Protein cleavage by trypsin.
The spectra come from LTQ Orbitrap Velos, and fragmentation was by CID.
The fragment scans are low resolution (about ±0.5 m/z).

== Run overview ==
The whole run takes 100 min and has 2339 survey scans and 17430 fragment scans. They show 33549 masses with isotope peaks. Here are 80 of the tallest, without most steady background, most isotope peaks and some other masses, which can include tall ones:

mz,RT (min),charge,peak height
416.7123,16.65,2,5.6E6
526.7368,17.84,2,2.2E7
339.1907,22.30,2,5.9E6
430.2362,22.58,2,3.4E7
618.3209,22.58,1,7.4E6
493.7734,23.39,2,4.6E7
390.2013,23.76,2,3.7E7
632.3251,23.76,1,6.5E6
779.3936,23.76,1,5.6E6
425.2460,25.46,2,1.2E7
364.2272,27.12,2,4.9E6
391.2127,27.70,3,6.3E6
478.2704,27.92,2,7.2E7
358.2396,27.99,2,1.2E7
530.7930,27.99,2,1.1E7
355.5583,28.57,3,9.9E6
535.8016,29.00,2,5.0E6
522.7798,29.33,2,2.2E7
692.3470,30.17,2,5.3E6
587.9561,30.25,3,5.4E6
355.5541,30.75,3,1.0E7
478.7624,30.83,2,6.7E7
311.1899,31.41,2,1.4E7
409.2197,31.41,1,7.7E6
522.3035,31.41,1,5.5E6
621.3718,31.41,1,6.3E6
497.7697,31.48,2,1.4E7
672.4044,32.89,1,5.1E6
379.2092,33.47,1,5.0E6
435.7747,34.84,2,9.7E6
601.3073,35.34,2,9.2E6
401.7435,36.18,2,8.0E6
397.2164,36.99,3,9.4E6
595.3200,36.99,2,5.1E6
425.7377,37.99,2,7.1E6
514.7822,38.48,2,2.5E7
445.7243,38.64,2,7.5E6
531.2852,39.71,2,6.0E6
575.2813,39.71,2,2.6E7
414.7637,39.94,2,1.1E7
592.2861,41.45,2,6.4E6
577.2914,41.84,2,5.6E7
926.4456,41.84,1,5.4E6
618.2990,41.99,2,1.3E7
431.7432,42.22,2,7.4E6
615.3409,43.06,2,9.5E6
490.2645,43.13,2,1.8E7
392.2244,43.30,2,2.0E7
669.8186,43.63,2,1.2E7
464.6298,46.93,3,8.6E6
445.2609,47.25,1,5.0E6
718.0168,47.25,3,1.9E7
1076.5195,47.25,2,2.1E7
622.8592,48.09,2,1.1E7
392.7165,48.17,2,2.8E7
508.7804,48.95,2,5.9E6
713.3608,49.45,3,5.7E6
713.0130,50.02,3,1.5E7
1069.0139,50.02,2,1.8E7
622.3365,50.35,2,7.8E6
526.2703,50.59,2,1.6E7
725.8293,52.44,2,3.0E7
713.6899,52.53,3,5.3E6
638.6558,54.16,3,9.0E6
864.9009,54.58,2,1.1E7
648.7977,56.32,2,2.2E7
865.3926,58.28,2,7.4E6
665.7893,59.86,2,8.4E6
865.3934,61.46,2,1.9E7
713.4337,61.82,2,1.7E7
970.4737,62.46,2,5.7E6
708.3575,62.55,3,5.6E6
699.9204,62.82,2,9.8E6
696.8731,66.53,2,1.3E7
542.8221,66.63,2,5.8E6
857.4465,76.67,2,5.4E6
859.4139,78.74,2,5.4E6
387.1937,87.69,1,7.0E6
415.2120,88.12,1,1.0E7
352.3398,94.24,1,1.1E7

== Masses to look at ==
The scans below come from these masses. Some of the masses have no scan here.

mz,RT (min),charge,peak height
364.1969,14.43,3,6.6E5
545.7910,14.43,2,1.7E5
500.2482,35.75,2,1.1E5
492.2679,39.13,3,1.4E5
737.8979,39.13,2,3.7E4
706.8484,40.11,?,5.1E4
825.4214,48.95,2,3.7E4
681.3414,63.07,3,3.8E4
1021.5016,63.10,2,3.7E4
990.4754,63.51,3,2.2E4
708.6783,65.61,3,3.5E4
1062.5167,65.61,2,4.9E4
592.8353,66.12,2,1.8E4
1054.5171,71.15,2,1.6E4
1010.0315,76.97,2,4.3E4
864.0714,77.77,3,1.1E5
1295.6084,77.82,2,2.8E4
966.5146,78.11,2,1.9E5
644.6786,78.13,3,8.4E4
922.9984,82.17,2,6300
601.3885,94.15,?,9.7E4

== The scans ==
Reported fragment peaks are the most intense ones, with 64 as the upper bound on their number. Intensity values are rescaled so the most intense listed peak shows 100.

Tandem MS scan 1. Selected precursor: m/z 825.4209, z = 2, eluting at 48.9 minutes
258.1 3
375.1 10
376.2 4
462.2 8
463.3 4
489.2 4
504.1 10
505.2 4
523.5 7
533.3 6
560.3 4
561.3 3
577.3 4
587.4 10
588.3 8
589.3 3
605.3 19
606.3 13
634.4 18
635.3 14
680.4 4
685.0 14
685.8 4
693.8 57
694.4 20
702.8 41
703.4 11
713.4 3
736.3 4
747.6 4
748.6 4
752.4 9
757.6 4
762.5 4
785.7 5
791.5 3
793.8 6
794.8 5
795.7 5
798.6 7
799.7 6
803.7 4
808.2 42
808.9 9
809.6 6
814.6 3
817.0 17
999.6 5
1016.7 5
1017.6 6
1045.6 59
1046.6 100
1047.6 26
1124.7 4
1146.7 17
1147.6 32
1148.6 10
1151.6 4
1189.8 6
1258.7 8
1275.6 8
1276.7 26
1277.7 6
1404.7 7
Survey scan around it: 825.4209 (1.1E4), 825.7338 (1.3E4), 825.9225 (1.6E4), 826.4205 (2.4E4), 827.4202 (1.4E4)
Best candidate: FVQETPNSITASLDK
Estimated confidence: very strong, 99%
Peak identities:
- 1045.6: y10
- 702.8: y13++
- 605.3: b5
- 634.4: y6
- 1146.7: y11
- 375.1: y3 or b3
- 504.1: b4
- 587.4: b5-H2O
- 752.4: y14++
- 462.2: y4
- 1275.6: y12 or b12
- 1258.7: b12-NH3 or y12-NH3
- 523.5: y10++
- 533.3: y5
- 1016.7: b9
- 999.6: b9-NH3
- 747.6: y7
- 505.2: b4 M+1
- 577.3: a5

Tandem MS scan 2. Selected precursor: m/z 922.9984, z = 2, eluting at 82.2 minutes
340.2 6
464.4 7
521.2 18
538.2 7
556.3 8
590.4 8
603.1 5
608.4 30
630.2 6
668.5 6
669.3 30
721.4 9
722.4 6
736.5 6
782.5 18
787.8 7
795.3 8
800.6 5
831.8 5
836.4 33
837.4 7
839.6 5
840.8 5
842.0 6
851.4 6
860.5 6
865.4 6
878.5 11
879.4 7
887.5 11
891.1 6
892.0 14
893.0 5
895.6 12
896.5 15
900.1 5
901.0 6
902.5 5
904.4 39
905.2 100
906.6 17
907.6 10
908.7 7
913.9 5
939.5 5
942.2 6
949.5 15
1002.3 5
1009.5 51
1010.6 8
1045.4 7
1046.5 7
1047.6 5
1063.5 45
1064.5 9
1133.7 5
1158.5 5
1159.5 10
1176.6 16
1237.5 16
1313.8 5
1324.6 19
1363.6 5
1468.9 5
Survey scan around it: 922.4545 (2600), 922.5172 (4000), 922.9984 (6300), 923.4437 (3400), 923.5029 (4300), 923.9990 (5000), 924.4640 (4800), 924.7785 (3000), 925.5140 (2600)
Best candidate: (+42.01)-ALLTDLLNLDLSGSTEK
Estimated confidence: very strong, 99%
Peak identities:
- 1009.5: b9
- 1063.5: y10
- 836.4: y8
- 669.3: b6
- 608.4: y6
- 1324.6: b12
- 782.5: b7
- 521.2: y5
- 1176.6: y11
- 1237.5: b11
- 896.5: b8
- 949.5: y9
- 878.5: b8-H2O
- 1159.5: y11-NH3
- 721.4: y7
- 1064.5: y10 M+1
- 1010.6: b9 M+1
- 556.3: b5
- 590.4: y6-H2O
- 464.4: y4
- 538.2: b5-H2O
- 1046.5: y10-NH3
- 1045.4: y10-H2O
- 837.4: y8 M+1
- 340.2: b3
- 1047.6: y10-NH3 M+1
- 1158.5: y11-H2O
- 1363.6: b13-H2O
- 1468.9: b14

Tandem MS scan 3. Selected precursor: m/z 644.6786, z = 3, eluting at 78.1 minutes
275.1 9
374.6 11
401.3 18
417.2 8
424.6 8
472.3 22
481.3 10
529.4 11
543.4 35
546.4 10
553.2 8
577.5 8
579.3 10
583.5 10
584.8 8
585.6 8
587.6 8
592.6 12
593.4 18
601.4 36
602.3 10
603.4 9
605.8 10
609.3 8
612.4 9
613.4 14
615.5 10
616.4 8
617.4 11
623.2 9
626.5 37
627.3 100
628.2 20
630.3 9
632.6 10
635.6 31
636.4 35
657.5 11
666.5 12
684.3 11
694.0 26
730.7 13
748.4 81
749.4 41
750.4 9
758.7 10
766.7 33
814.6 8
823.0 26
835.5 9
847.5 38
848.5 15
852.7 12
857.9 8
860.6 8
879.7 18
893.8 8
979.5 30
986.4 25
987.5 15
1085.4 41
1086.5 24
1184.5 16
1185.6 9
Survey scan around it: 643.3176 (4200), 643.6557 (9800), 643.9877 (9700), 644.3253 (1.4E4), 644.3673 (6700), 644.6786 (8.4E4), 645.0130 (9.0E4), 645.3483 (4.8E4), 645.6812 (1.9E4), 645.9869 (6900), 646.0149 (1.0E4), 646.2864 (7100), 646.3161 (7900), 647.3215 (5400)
Best candidate: VFGIEPNDNVVFEAIIR
Estimated confidence: very strong, 99%
Peak identities:
- 748.4: y6
- 749.4: y6 M+1
- 1085.4: b10
- 847.5: y7
- 601.4: y5
- 543.4: b10++
- 636.4: y11-H2O++
- 766.7: b14++
- 694.0: y12++
- 823.0: b15++
- 986.4: b9
- 1086.5: b10 M+1
- 472.3: y4
- 401.3: y3
- 879.7: b16++
- 987.5: b9 M+1
- 848.5: y7 M+1
- 666.5: b12++
- 657.5: b12-H2O++
- 758.7: y13++
- 602.3: y5 M+1
- 546.4: b5
- 417.2: b4

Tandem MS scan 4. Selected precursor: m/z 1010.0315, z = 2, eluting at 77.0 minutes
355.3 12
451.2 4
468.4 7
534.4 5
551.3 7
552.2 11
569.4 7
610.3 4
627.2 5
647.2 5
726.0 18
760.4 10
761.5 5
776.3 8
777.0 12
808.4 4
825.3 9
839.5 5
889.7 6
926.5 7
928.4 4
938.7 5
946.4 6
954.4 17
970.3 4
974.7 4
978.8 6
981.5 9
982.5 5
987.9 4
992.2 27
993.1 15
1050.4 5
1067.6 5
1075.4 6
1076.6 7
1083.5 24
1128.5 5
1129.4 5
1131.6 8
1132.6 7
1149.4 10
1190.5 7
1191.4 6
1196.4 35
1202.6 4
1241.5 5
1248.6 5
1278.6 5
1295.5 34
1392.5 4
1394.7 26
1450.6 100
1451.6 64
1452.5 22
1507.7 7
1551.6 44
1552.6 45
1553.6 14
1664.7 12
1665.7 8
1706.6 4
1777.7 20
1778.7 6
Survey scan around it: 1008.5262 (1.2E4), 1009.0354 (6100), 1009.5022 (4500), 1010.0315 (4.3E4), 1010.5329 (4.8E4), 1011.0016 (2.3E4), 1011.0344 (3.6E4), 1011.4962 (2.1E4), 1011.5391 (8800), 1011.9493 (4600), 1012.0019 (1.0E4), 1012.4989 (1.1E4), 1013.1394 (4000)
Best candidate: QLLITPYDESVLEEIEK
Estimated confidence: very strong, 99%
Peak identities:
- 1450.6: y12
- 1451.6: y12 M+1
- 1552.6: y13 M+1
- 1551.6: y13
- 1777.7: y15
- 726.0: y12++
- 1664.7: y14
- 355.3: b3
- 552.2: b5-NH3
- 760.4: y6
- 1665.7: y14 M+1
- 776.3: y13++
- 468.4: b4
- 1190.5: y10
- 569.4: b5
- 551.3: b5-H2O
- 926.5: b8-H2O
- 946.4: y8
- 1778.7: y15 M+1
- 1075.4: y9
- 1191.4: y10 M+1
- 761.5: y6 M+1
- 647.2: y5
- 1241.5: b11-H2O
- 451.2: b4-NH3
- 928.4: y8-H2O

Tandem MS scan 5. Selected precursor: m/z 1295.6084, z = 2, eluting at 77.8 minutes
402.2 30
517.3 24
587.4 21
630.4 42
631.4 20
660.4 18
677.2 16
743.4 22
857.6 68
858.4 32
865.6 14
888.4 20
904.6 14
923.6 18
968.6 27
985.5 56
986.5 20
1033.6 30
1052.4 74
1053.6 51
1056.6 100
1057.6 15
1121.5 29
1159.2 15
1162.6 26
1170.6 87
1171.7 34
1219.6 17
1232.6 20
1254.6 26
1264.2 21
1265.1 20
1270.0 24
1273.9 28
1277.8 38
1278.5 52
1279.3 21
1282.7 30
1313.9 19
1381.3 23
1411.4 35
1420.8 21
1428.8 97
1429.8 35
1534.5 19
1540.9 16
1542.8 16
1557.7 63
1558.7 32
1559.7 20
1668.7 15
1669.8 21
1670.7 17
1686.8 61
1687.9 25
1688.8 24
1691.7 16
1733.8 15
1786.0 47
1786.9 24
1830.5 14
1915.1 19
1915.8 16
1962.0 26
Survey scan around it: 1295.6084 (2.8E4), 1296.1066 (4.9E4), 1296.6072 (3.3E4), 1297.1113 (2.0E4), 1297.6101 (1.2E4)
Best candidate: WFVDEQVEEEENAQNIIDNLR
Estimated confidence: very strong, 99%
Peak identities:
- 1056.6: y9
- 1428.8: y12
- 1170.6: y10
- 857.6: y7
- 1557.7: y13
- 1686.8: y14
- 985.5: y8
- 1786.0: y15
- 630.4: y5
- 1429.8: y12 M+1
- 1171.7: y10 M+1
- 858.4: y7 M+1
- 1558.7: y13 M+1
- 1282.7: y11-NH3
- 402.2: y3
- 1033.6: b8
- 968.6: y8-NH3
- 1162.6: b9
- 1687.9: y14 M+1
- 517.3: y4
- 1786.9: y15 M+1
- 743.4: y6
- 1669.8: y14-NH3
- 631.4: y5 M+1
- 986.5: y8 M+1
- 1670.7: y14-NH3 M+1
- 677.2: b5
- 1733.8: b14
- 1057.6: y9 M+1
- 904.6: b7

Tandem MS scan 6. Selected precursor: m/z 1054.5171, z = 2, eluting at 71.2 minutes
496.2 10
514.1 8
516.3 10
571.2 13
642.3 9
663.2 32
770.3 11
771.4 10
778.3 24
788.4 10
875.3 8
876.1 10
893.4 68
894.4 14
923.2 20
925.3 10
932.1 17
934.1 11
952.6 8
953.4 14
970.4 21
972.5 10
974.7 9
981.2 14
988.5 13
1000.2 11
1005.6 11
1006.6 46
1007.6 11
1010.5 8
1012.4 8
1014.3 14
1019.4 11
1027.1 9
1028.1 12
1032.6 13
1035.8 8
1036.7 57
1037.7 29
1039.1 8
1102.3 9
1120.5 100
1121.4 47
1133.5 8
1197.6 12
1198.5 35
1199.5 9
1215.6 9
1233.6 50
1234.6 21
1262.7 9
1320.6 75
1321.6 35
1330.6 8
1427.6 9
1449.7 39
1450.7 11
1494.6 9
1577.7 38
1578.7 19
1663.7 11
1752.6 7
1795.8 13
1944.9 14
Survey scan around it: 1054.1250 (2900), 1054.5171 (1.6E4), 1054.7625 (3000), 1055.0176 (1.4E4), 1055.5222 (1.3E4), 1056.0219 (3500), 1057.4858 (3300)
Best candidate: QLASMGAESLNIDDFAQAVK
Estimated confidence: very strong, 99%
Peak identities:
- 1120.5: y10
- 1320.6: y12
- 893.4: y8
- 1233.6: y11
- 1121.4: y10 M+1
- 1006.6: y9
- 1449.7: y13
- 1577.7: y15
- 1198.5: b12-NH3
- 1321.6: y12 M+1
- 663.2: y6
- 778.3: y7
- 970.4: b10-H2O
- 1234.6: y11 M+1
- 1578.7: y15 M+1
- 894.4: y8 M+1
- 1944.9: b19-NH3
- 988.5: b10
- 1795.8: y17
- 571.2: b6-NH3
- 1450.7: y13 M+1
- 1663.7: b16
- 770.3: b8-H2O
- 1007.6: y9 M+1
- 934.1: y18++
- 516.3: y5
- 788.4: b8
- 1215.6: b12
- 1427.6: b14-H2O
- 1199.5: b12-NH3 M+1
- 642.3: b7-NH3
- 875.3: b9
- 1330.6: b13
- 514.1: b5-NH3

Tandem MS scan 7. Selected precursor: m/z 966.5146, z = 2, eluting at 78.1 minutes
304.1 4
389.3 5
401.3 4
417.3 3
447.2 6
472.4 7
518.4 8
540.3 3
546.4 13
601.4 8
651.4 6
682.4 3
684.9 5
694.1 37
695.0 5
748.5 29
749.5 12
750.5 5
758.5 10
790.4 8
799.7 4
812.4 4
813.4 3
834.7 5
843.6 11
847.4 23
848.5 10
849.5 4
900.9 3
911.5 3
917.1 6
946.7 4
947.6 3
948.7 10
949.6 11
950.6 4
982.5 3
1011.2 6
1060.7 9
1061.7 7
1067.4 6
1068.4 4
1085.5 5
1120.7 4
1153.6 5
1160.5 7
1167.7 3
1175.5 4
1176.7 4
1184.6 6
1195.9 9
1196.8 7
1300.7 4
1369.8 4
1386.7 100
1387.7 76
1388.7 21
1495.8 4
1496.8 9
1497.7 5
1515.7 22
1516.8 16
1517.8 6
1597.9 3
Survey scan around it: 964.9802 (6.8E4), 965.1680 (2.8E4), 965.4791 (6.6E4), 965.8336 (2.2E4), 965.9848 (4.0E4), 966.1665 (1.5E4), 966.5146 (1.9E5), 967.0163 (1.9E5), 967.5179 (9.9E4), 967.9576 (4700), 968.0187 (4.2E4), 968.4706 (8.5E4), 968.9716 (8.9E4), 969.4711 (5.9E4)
The same neutral mass as scan 3, in a different charge state and at about the same time. Shared peaks include scan 3's b10, y3, y4, y5, y6, y7, y12++ and y13++.
Best candidate: VFGIEPNDNVVFEAIIR
Estimated confidence: very strong, 99%
Peak identities:
- 1386.7: y12
- 1387.7: y12 M+1
- 694.1: y12++
- 748.5: y6
- 847.4: y7
- 1515.7: y13
- 1516.8: y13 M+1
- 546.4: b5
- 749.5: y6 M+1
- 843.6: y15++
- 848.5: y7 M+1
- 758.5: y13++
- 1060.7: y9
- 601.4: y5
- 518.4: a5
- 1061.7: y9 M+1
- 472.4: y4
- 917.1: y16++
- 1184.6: b11
- 1085.5: b10
- 389.3: a4
- 946.7: y8
- 401.3: y3
- 1369.8: y12-NH3
- 304.1: b3
- 1167.7: b11-NH3
- 947.6: y8 M+1
- 417.3: b4

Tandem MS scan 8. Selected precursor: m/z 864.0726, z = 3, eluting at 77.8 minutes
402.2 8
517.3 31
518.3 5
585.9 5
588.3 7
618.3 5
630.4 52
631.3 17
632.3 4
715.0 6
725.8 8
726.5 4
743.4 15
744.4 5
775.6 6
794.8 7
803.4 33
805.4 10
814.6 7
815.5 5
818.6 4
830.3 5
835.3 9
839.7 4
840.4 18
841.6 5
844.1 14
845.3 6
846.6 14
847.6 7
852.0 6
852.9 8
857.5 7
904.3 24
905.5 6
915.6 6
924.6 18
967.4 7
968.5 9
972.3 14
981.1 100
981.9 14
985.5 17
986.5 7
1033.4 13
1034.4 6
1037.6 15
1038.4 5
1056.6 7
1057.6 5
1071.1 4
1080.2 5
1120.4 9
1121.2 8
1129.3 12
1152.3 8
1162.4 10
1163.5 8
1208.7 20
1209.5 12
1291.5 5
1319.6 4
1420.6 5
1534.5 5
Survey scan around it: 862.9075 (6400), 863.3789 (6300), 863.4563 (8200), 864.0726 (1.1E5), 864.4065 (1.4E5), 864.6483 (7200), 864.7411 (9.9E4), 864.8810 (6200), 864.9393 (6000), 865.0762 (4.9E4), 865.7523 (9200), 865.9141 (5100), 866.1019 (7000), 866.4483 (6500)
Same neutral mass as scan 5, in a different charge state and at about the same time. Recurring here: that scan's b9, y3, y4, y5, y6, y7, y8 and y9.
Best candidate: WFVDEQVEEEENAQNIIDNLR
Estimated confidence: very strong, 99%
Peak identities:
- 981.1: b16++
- 630.4: y5
- 803.4: b13++
- 517.3: y4
- 904.3: b7
- 1208.7: b20++
- 924.6: b15++
- 840.4: y7-NH3
- 985.5: y8
- 631.3: y5 M+1
- 743.4: y6
- 1037.6: b17++
- 844.1: y14++
- 972.3: b16-H2O++ or b16-NH3++
- 1033.4: b8
- 1129.3: y19++
- 1162.4: b9
- 805.4: b6
- 968.5: y8-NH3
- 402.2: y3
- 1163.5: b9 M+1
- 986.5: y8 M+1
- 857.5: y7
- 1056.6: y9
- 905.5: b7 M+1
- 715.0: y12++
- 1034.4: b8 M+1
- 744.4: y6 M+1
- 841.6: y7-NH3 M+1
- 518.3: y4 M+1
- 1291.5: b10
- 585.9: y10++
- 1534.5: b12
- 1420.6: b11
- 1057.6: y9 M+1
- 726.5: y6-NH3

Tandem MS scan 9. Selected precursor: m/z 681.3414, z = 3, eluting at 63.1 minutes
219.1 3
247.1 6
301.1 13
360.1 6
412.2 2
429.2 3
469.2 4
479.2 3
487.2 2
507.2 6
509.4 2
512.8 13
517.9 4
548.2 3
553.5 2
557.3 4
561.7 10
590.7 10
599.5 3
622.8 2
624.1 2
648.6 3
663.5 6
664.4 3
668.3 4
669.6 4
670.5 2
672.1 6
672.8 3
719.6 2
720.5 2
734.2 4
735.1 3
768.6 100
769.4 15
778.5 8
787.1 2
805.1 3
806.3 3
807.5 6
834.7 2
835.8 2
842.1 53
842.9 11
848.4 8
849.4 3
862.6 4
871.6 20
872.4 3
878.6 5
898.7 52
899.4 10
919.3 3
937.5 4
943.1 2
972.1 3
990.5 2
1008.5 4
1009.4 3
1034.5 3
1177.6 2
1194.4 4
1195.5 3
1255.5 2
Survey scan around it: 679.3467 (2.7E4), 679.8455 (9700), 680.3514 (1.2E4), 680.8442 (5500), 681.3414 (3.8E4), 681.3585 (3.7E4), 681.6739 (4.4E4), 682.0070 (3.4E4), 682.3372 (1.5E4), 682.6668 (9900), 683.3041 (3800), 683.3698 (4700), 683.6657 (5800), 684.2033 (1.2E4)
Best candidate: ASQSISSYLAWYQQQPGK
Estimated confidence: strong, 90%
Peak identities:
- 871.6: b15++
- 301.1: y3
- 778.5: y13++
- 848.4: y7
- 878.6: y15++
- 1008.5: b10
- 937.5: b9
- 668.3: y6-NH3
- 1034.5: y8
- 849.4: y7 M+1
- 429.2: y4
- 1009.4: b10 M+1
- 553.5: y9++
- 990.5: b10-H2O
- 487.2: b5

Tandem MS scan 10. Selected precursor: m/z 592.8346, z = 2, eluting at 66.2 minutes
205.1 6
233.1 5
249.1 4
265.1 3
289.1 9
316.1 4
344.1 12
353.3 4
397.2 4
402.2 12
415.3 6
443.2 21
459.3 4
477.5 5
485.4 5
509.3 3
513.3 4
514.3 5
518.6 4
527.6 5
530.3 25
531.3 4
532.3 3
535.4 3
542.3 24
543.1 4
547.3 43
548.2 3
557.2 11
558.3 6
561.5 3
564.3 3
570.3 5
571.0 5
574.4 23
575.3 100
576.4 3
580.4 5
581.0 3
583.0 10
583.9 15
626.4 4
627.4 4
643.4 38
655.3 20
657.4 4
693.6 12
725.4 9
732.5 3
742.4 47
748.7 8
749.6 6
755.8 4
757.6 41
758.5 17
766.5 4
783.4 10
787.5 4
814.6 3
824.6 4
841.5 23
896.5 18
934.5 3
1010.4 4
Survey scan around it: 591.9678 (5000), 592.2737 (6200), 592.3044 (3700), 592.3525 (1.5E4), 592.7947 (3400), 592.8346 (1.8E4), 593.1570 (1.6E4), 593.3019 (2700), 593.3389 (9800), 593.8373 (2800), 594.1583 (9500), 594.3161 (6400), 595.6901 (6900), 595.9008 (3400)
Best candidate: N(+0.98)DIVVLQLNR
Estimated confidence: very strong, 99%
Peak identities:
- 742.4: y6
- 643.4: y5
- 530.3: y4
- 542.3: b5
- 841.5: y7
- 443.2: b4
- 655.3: b6
- 896.5: b8
- 583.9: precursor-H2O++
- 344.1: b3
- 402.2: y3
- 783.4: b7
- 289.1: y2
- 725.4: y6-NH3
- 415.3: a4
- 514.3: a5
- 513.3: y4-NH3
- 626.4: y5-NH3
- 316.1: a3
- 543.1: b5 M+1
- 531.3: y4 M+1
- 824.6: y7-NH3
- 535.4: y9++

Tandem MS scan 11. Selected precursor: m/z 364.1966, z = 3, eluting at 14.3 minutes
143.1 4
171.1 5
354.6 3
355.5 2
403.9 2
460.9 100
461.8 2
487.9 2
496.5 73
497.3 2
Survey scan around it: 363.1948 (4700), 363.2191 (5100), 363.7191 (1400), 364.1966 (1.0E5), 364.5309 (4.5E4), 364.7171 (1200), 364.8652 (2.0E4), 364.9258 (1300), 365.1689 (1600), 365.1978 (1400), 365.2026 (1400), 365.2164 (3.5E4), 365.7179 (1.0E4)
Best candidate: VANRPGGYTR
Estimated confidence: strong, 90%
Peak identities:
- 460.9: y8++
- 496.5: y9++ or y4
- 171.1: b2
- 143.1: a2
- 403.9: y7++

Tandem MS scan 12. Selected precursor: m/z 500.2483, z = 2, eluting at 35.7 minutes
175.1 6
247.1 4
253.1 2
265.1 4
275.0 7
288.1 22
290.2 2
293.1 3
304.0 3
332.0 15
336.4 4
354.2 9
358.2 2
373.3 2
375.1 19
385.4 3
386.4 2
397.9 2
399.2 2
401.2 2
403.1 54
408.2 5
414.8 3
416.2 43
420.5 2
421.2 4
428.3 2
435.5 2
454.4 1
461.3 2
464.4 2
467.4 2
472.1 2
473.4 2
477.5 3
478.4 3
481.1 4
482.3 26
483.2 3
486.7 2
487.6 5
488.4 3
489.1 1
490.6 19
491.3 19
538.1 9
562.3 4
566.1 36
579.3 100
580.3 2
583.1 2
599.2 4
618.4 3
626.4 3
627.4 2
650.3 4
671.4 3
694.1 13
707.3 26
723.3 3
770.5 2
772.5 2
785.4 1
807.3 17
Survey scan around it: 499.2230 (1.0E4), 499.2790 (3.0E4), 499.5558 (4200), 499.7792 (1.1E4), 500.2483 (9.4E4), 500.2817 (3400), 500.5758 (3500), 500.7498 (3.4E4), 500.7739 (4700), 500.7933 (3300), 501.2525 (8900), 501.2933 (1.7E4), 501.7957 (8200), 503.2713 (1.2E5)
Best candidate: EYGAYQLR
Estimated confidence: very strong, 99%
Peak identities:
- 579.3: y4
- 403.1: b4-H2O
- 416.2: y3
- 566.1: b5-H2O
- 707.3: y6
- 288.1: y2
- 491.3: precursor-H2O++
- 807.3: b7-H2O
- 332.0: b3-H2O
- 694.1: b6-H2O
- 354.2: y6++
- 275.0: b2-H2O
- 175.1: y1
- 650.3: y5
- 265.1: a2
- 562.3: y4-NH3
- 421.2: b4
- 293.1: b2
- 580.3: y4 M+1
- 399.2: y3-NH3

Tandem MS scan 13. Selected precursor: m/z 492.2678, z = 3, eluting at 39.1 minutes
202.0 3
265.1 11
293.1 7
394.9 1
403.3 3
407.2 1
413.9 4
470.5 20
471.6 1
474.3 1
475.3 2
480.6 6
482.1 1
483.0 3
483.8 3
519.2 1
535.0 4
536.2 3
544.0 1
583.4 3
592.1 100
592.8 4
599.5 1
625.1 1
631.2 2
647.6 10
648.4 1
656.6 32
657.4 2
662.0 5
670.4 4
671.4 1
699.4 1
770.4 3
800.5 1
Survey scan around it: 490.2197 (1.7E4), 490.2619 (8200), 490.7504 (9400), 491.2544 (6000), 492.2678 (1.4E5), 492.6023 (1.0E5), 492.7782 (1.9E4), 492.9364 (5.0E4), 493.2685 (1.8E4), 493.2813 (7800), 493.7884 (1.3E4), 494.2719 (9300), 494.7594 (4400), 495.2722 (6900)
Best candidate: YENEIRPALIEK
Estimated confidence: very strong, 99%
Peak identities:
- 592.1: y10++
- 656.6: y11++
- 470.5: y8++
- 265.1: a2
- 647.6: y11-H2O++
- 293.1: b2
- 413.9: y7++
- 670.4: y6
- 403.3: b6++
- 671.4: y6 M+1

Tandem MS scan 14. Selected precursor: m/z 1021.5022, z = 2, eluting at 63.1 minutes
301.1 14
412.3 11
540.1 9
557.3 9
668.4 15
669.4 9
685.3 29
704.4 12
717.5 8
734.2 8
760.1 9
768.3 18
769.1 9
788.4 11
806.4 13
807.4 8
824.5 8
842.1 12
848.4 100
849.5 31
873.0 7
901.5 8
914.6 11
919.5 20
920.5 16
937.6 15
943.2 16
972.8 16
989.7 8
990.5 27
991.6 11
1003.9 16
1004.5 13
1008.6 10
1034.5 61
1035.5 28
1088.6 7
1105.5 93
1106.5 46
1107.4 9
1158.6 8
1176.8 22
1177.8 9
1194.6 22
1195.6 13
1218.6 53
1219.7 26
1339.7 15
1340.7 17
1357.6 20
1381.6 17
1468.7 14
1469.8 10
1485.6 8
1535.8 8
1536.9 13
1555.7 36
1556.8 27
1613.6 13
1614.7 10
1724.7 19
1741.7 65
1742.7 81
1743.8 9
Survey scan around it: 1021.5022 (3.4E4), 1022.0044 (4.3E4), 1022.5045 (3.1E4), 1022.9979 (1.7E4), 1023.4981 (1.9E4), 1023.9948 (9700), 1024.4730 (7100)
The same neutral mass as scan 9, in a different charge state and at about the same time. Recurring here: scan 9's b9, b10, y3, y7 and y8.
Best candidate: ASQSISSYLAWYQQQPGK
Estimated confidence: very strong, 99%
Peak identities:
- 848.4: y7
- 1105.5: y9
- 1742.7: b15 M+1
- 1741.7: b15
- 1034.5: y8
- 1218.6: y10
- 1106.5: y9 M+1
- 1555.7: y13
- 849.5: y7 M+1
- 685.3: y6
- 1035.5: y8 M+1
- 990.5: b10-H2O
- 1556.8: y13 M+1
- 1219.7: y10 M+1
- 1194.6: b11
- 919.5: b9-H2O
- 1357.6: b12
- 1381.6: y11
- 1340.7: b12-NH3
- 937.6: b9
- 1339.7: b12-H2O
- 668.4: y6-NH3
- 1468.7: y12
- 301.1: y3
- 1613.6: b14
- 806.4: b8-H2O
- 1195.6: b11 M+1
- 991.6: b10-H2O M+1
- 1008.6: b10
- 1614.7: b14 M+1
- 1469.8: y12 M+1
- 557.3: y5
- 824.5: b8
- 1485.6: b13
- 1088.6: y9-NH3

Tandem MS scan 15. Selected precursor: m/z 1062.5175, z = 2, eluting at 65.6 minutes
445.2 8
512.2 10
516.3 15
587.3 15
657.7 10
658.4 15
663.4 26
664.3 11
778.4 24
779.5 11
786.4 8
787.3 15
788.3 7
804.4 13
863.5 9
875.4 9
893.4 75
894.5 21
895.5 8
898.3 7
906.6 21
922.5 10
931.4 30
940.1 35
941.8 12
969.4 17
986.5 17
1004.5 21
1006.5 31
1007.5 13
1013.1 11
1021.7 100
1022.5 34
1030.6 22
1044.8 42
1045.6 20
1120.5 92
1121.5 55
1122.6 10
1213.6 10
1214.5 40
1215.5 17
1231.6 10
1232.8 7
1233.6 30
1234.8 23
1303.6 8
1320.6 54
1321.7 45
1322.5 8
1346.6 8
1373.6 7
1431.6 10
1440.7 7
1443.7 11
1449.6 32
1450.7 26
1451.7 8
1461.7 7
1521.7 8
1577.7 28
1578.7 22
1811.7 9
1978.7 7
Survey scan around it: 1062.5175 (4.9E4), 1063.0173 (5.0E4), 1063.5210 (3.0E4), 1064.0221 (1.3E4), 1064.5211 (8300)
Relative to scan 6, the neutral mass is about 16.00 Da heavier. The peaks in common include that scan's y7, y8, y9, y10, y11, y12, y13 and y15. Moved by the same mass: scan 6's b8 to 804.4, b10 to 1004.5, b12 to 1231.6, b13 to 1346.6, y17 to 1811.7.
Best candidate: QLASM(+15.99)GAESLNIDDFAQAVK
Estimated confidence: very strong, 99%
Peak identities:
- 1120.5: y10
- 893.4: y8
- 1121.5: y10 M+1
- 1320.6: y12
- 1321.7: y12 M+1
- 1214.5: b12-NH3
- 1449.6: y13
- 1006.5: y9
- 1233.6: y11
- 1577.7: y15
- 663.4: y6
- 1450.7: y13 M+1
- 778.4: y7
- 1234.8: y11 M+1
- 1578.7: y15 M+1
- 894.5: y8 M+1
- 1004.5: b10
- 906.6: y17++
- 986.5: b10-H2O
- 1215.5: b12-NH3 M+1
- 516.3: y5
- 658.4: b7-NH3
- 787.3: b8-NH3
- 587.3: b6-NH3
- 1007.5: y9 M+1
- 804.4: b8
- 941.8: y18++
- 664.3: y6 M+1
- 1443.7: b14-H2O
- 779.5: y7 M+1
- 1431.6: y13-H2O
- 1213.6: b12-H2O
- 1231.6: b12
- 875.4: y8-H2O
- 1811.7: y17
- 1346.6: b13
- 445.2: y4
- 786.4: b8-H2O
- 1303.6: y12-NH3
- 1461.7: b14
- 788.3: b8-NH3 M+1
- 1232.8: b12 M+1

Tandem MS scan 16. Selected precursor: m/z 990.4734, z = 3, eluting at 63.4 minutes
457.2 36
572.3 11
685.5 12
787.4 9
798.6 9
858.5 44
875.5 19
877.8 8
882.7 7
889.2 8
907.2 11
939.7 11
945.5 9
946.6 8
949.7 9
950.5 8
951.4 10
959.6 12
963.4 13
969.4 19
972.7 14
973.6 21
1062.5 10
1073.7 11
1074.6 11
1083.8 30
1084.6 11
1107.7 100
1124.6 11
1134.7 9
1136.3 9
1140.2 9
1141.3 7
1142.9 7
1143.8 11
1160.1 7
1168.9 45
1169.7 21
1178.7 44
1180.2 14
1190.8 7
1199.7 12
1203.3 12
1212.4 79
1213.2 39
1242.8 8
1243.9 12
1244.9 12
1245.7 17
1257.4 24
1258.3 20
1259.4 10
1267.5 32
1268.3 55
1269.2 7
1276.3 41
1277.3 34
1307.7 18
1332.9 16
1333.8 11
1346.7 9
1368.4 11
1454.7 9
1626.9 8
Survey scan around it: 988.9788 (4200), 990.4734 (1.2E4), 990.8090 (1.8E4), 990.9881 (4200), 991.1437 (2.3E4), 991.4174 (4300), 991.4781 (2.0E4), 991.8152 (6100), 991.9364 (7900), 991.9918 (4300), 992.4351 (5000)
Best candidate: YAAIQSGIM(+15.99)STIHAYTGDQM(+15.99)ILDGPQR
Estimated confidence: very strong, 99%
Peak identities:
- 1212.4: y22++
- 1168.9: y21++
- 1276.3: y23++
- 457.2: y4
- 1083.8: y19++
- 1257.4: b23++
- 1245.7: y11
- 1332.9: y24++
- 685.5: y6
- 1199.7: b22++
- 1203.3: y22-H2O++
- 1368.4: y25++
- 1074.6: y19-H2O++
- 572.3: y5
- 1073.7: y9
- 951.4: b9
- 787.4: b8-NH3
- 1346.7: y12
- 1140.2: y20++
- 798.6: y7
- 945.5: y8
- 889.2: y24+++
- 1142.9: b21++
- 1190.8: b22-H2O++
- 882.7: b17-H2O++

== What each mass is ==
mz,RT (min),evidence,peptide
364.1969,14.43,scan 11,VANRPGGYTR
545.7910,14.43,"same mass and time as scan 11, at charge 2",VANRPGGYTR
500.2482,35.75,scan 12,EYGAYQLR
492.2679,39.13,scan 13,YENEIRPALIEK
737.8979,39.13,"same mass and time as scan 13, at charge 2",YENEIRPALIEK
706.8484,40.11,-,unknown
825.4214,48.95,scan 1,FVQETPNSITASLDK
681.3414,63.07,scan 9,ASQSISSYLAWYQQQPGK
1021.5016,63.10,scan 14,ASQSISSYLAWYQQQPGK
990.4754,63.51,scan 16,YAAIQSGIM(+15.99)STIHAYTGDQM(+15.99)ILDGPQR
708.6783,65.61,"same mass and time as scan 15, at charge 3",QLASM(+15.99)GAESLNIDDFAQAVK
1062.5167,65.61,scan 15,QLASM(+15.99)GAESLNIDDFAQAVK
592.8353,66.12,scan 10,N(+0.98)DIVVLQLNR
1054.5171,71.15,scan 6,QLASMGAESLNIDDFAQAVK
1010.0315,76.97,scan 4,QLLITPYDESVLEEIEK
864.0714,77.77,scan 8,WFVDEQVEEEENAQNIIDNLR
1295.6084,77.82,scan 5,WFVDEQVEEEENAQNIIDNLR
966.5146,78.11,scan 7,VFGIEPNDNVVFEAIIR
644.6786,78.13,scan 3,VFGIEPNDNVVFEAIIR
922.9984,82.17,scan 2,(+42.01)-ALLTDLLNLDLSGSTEK
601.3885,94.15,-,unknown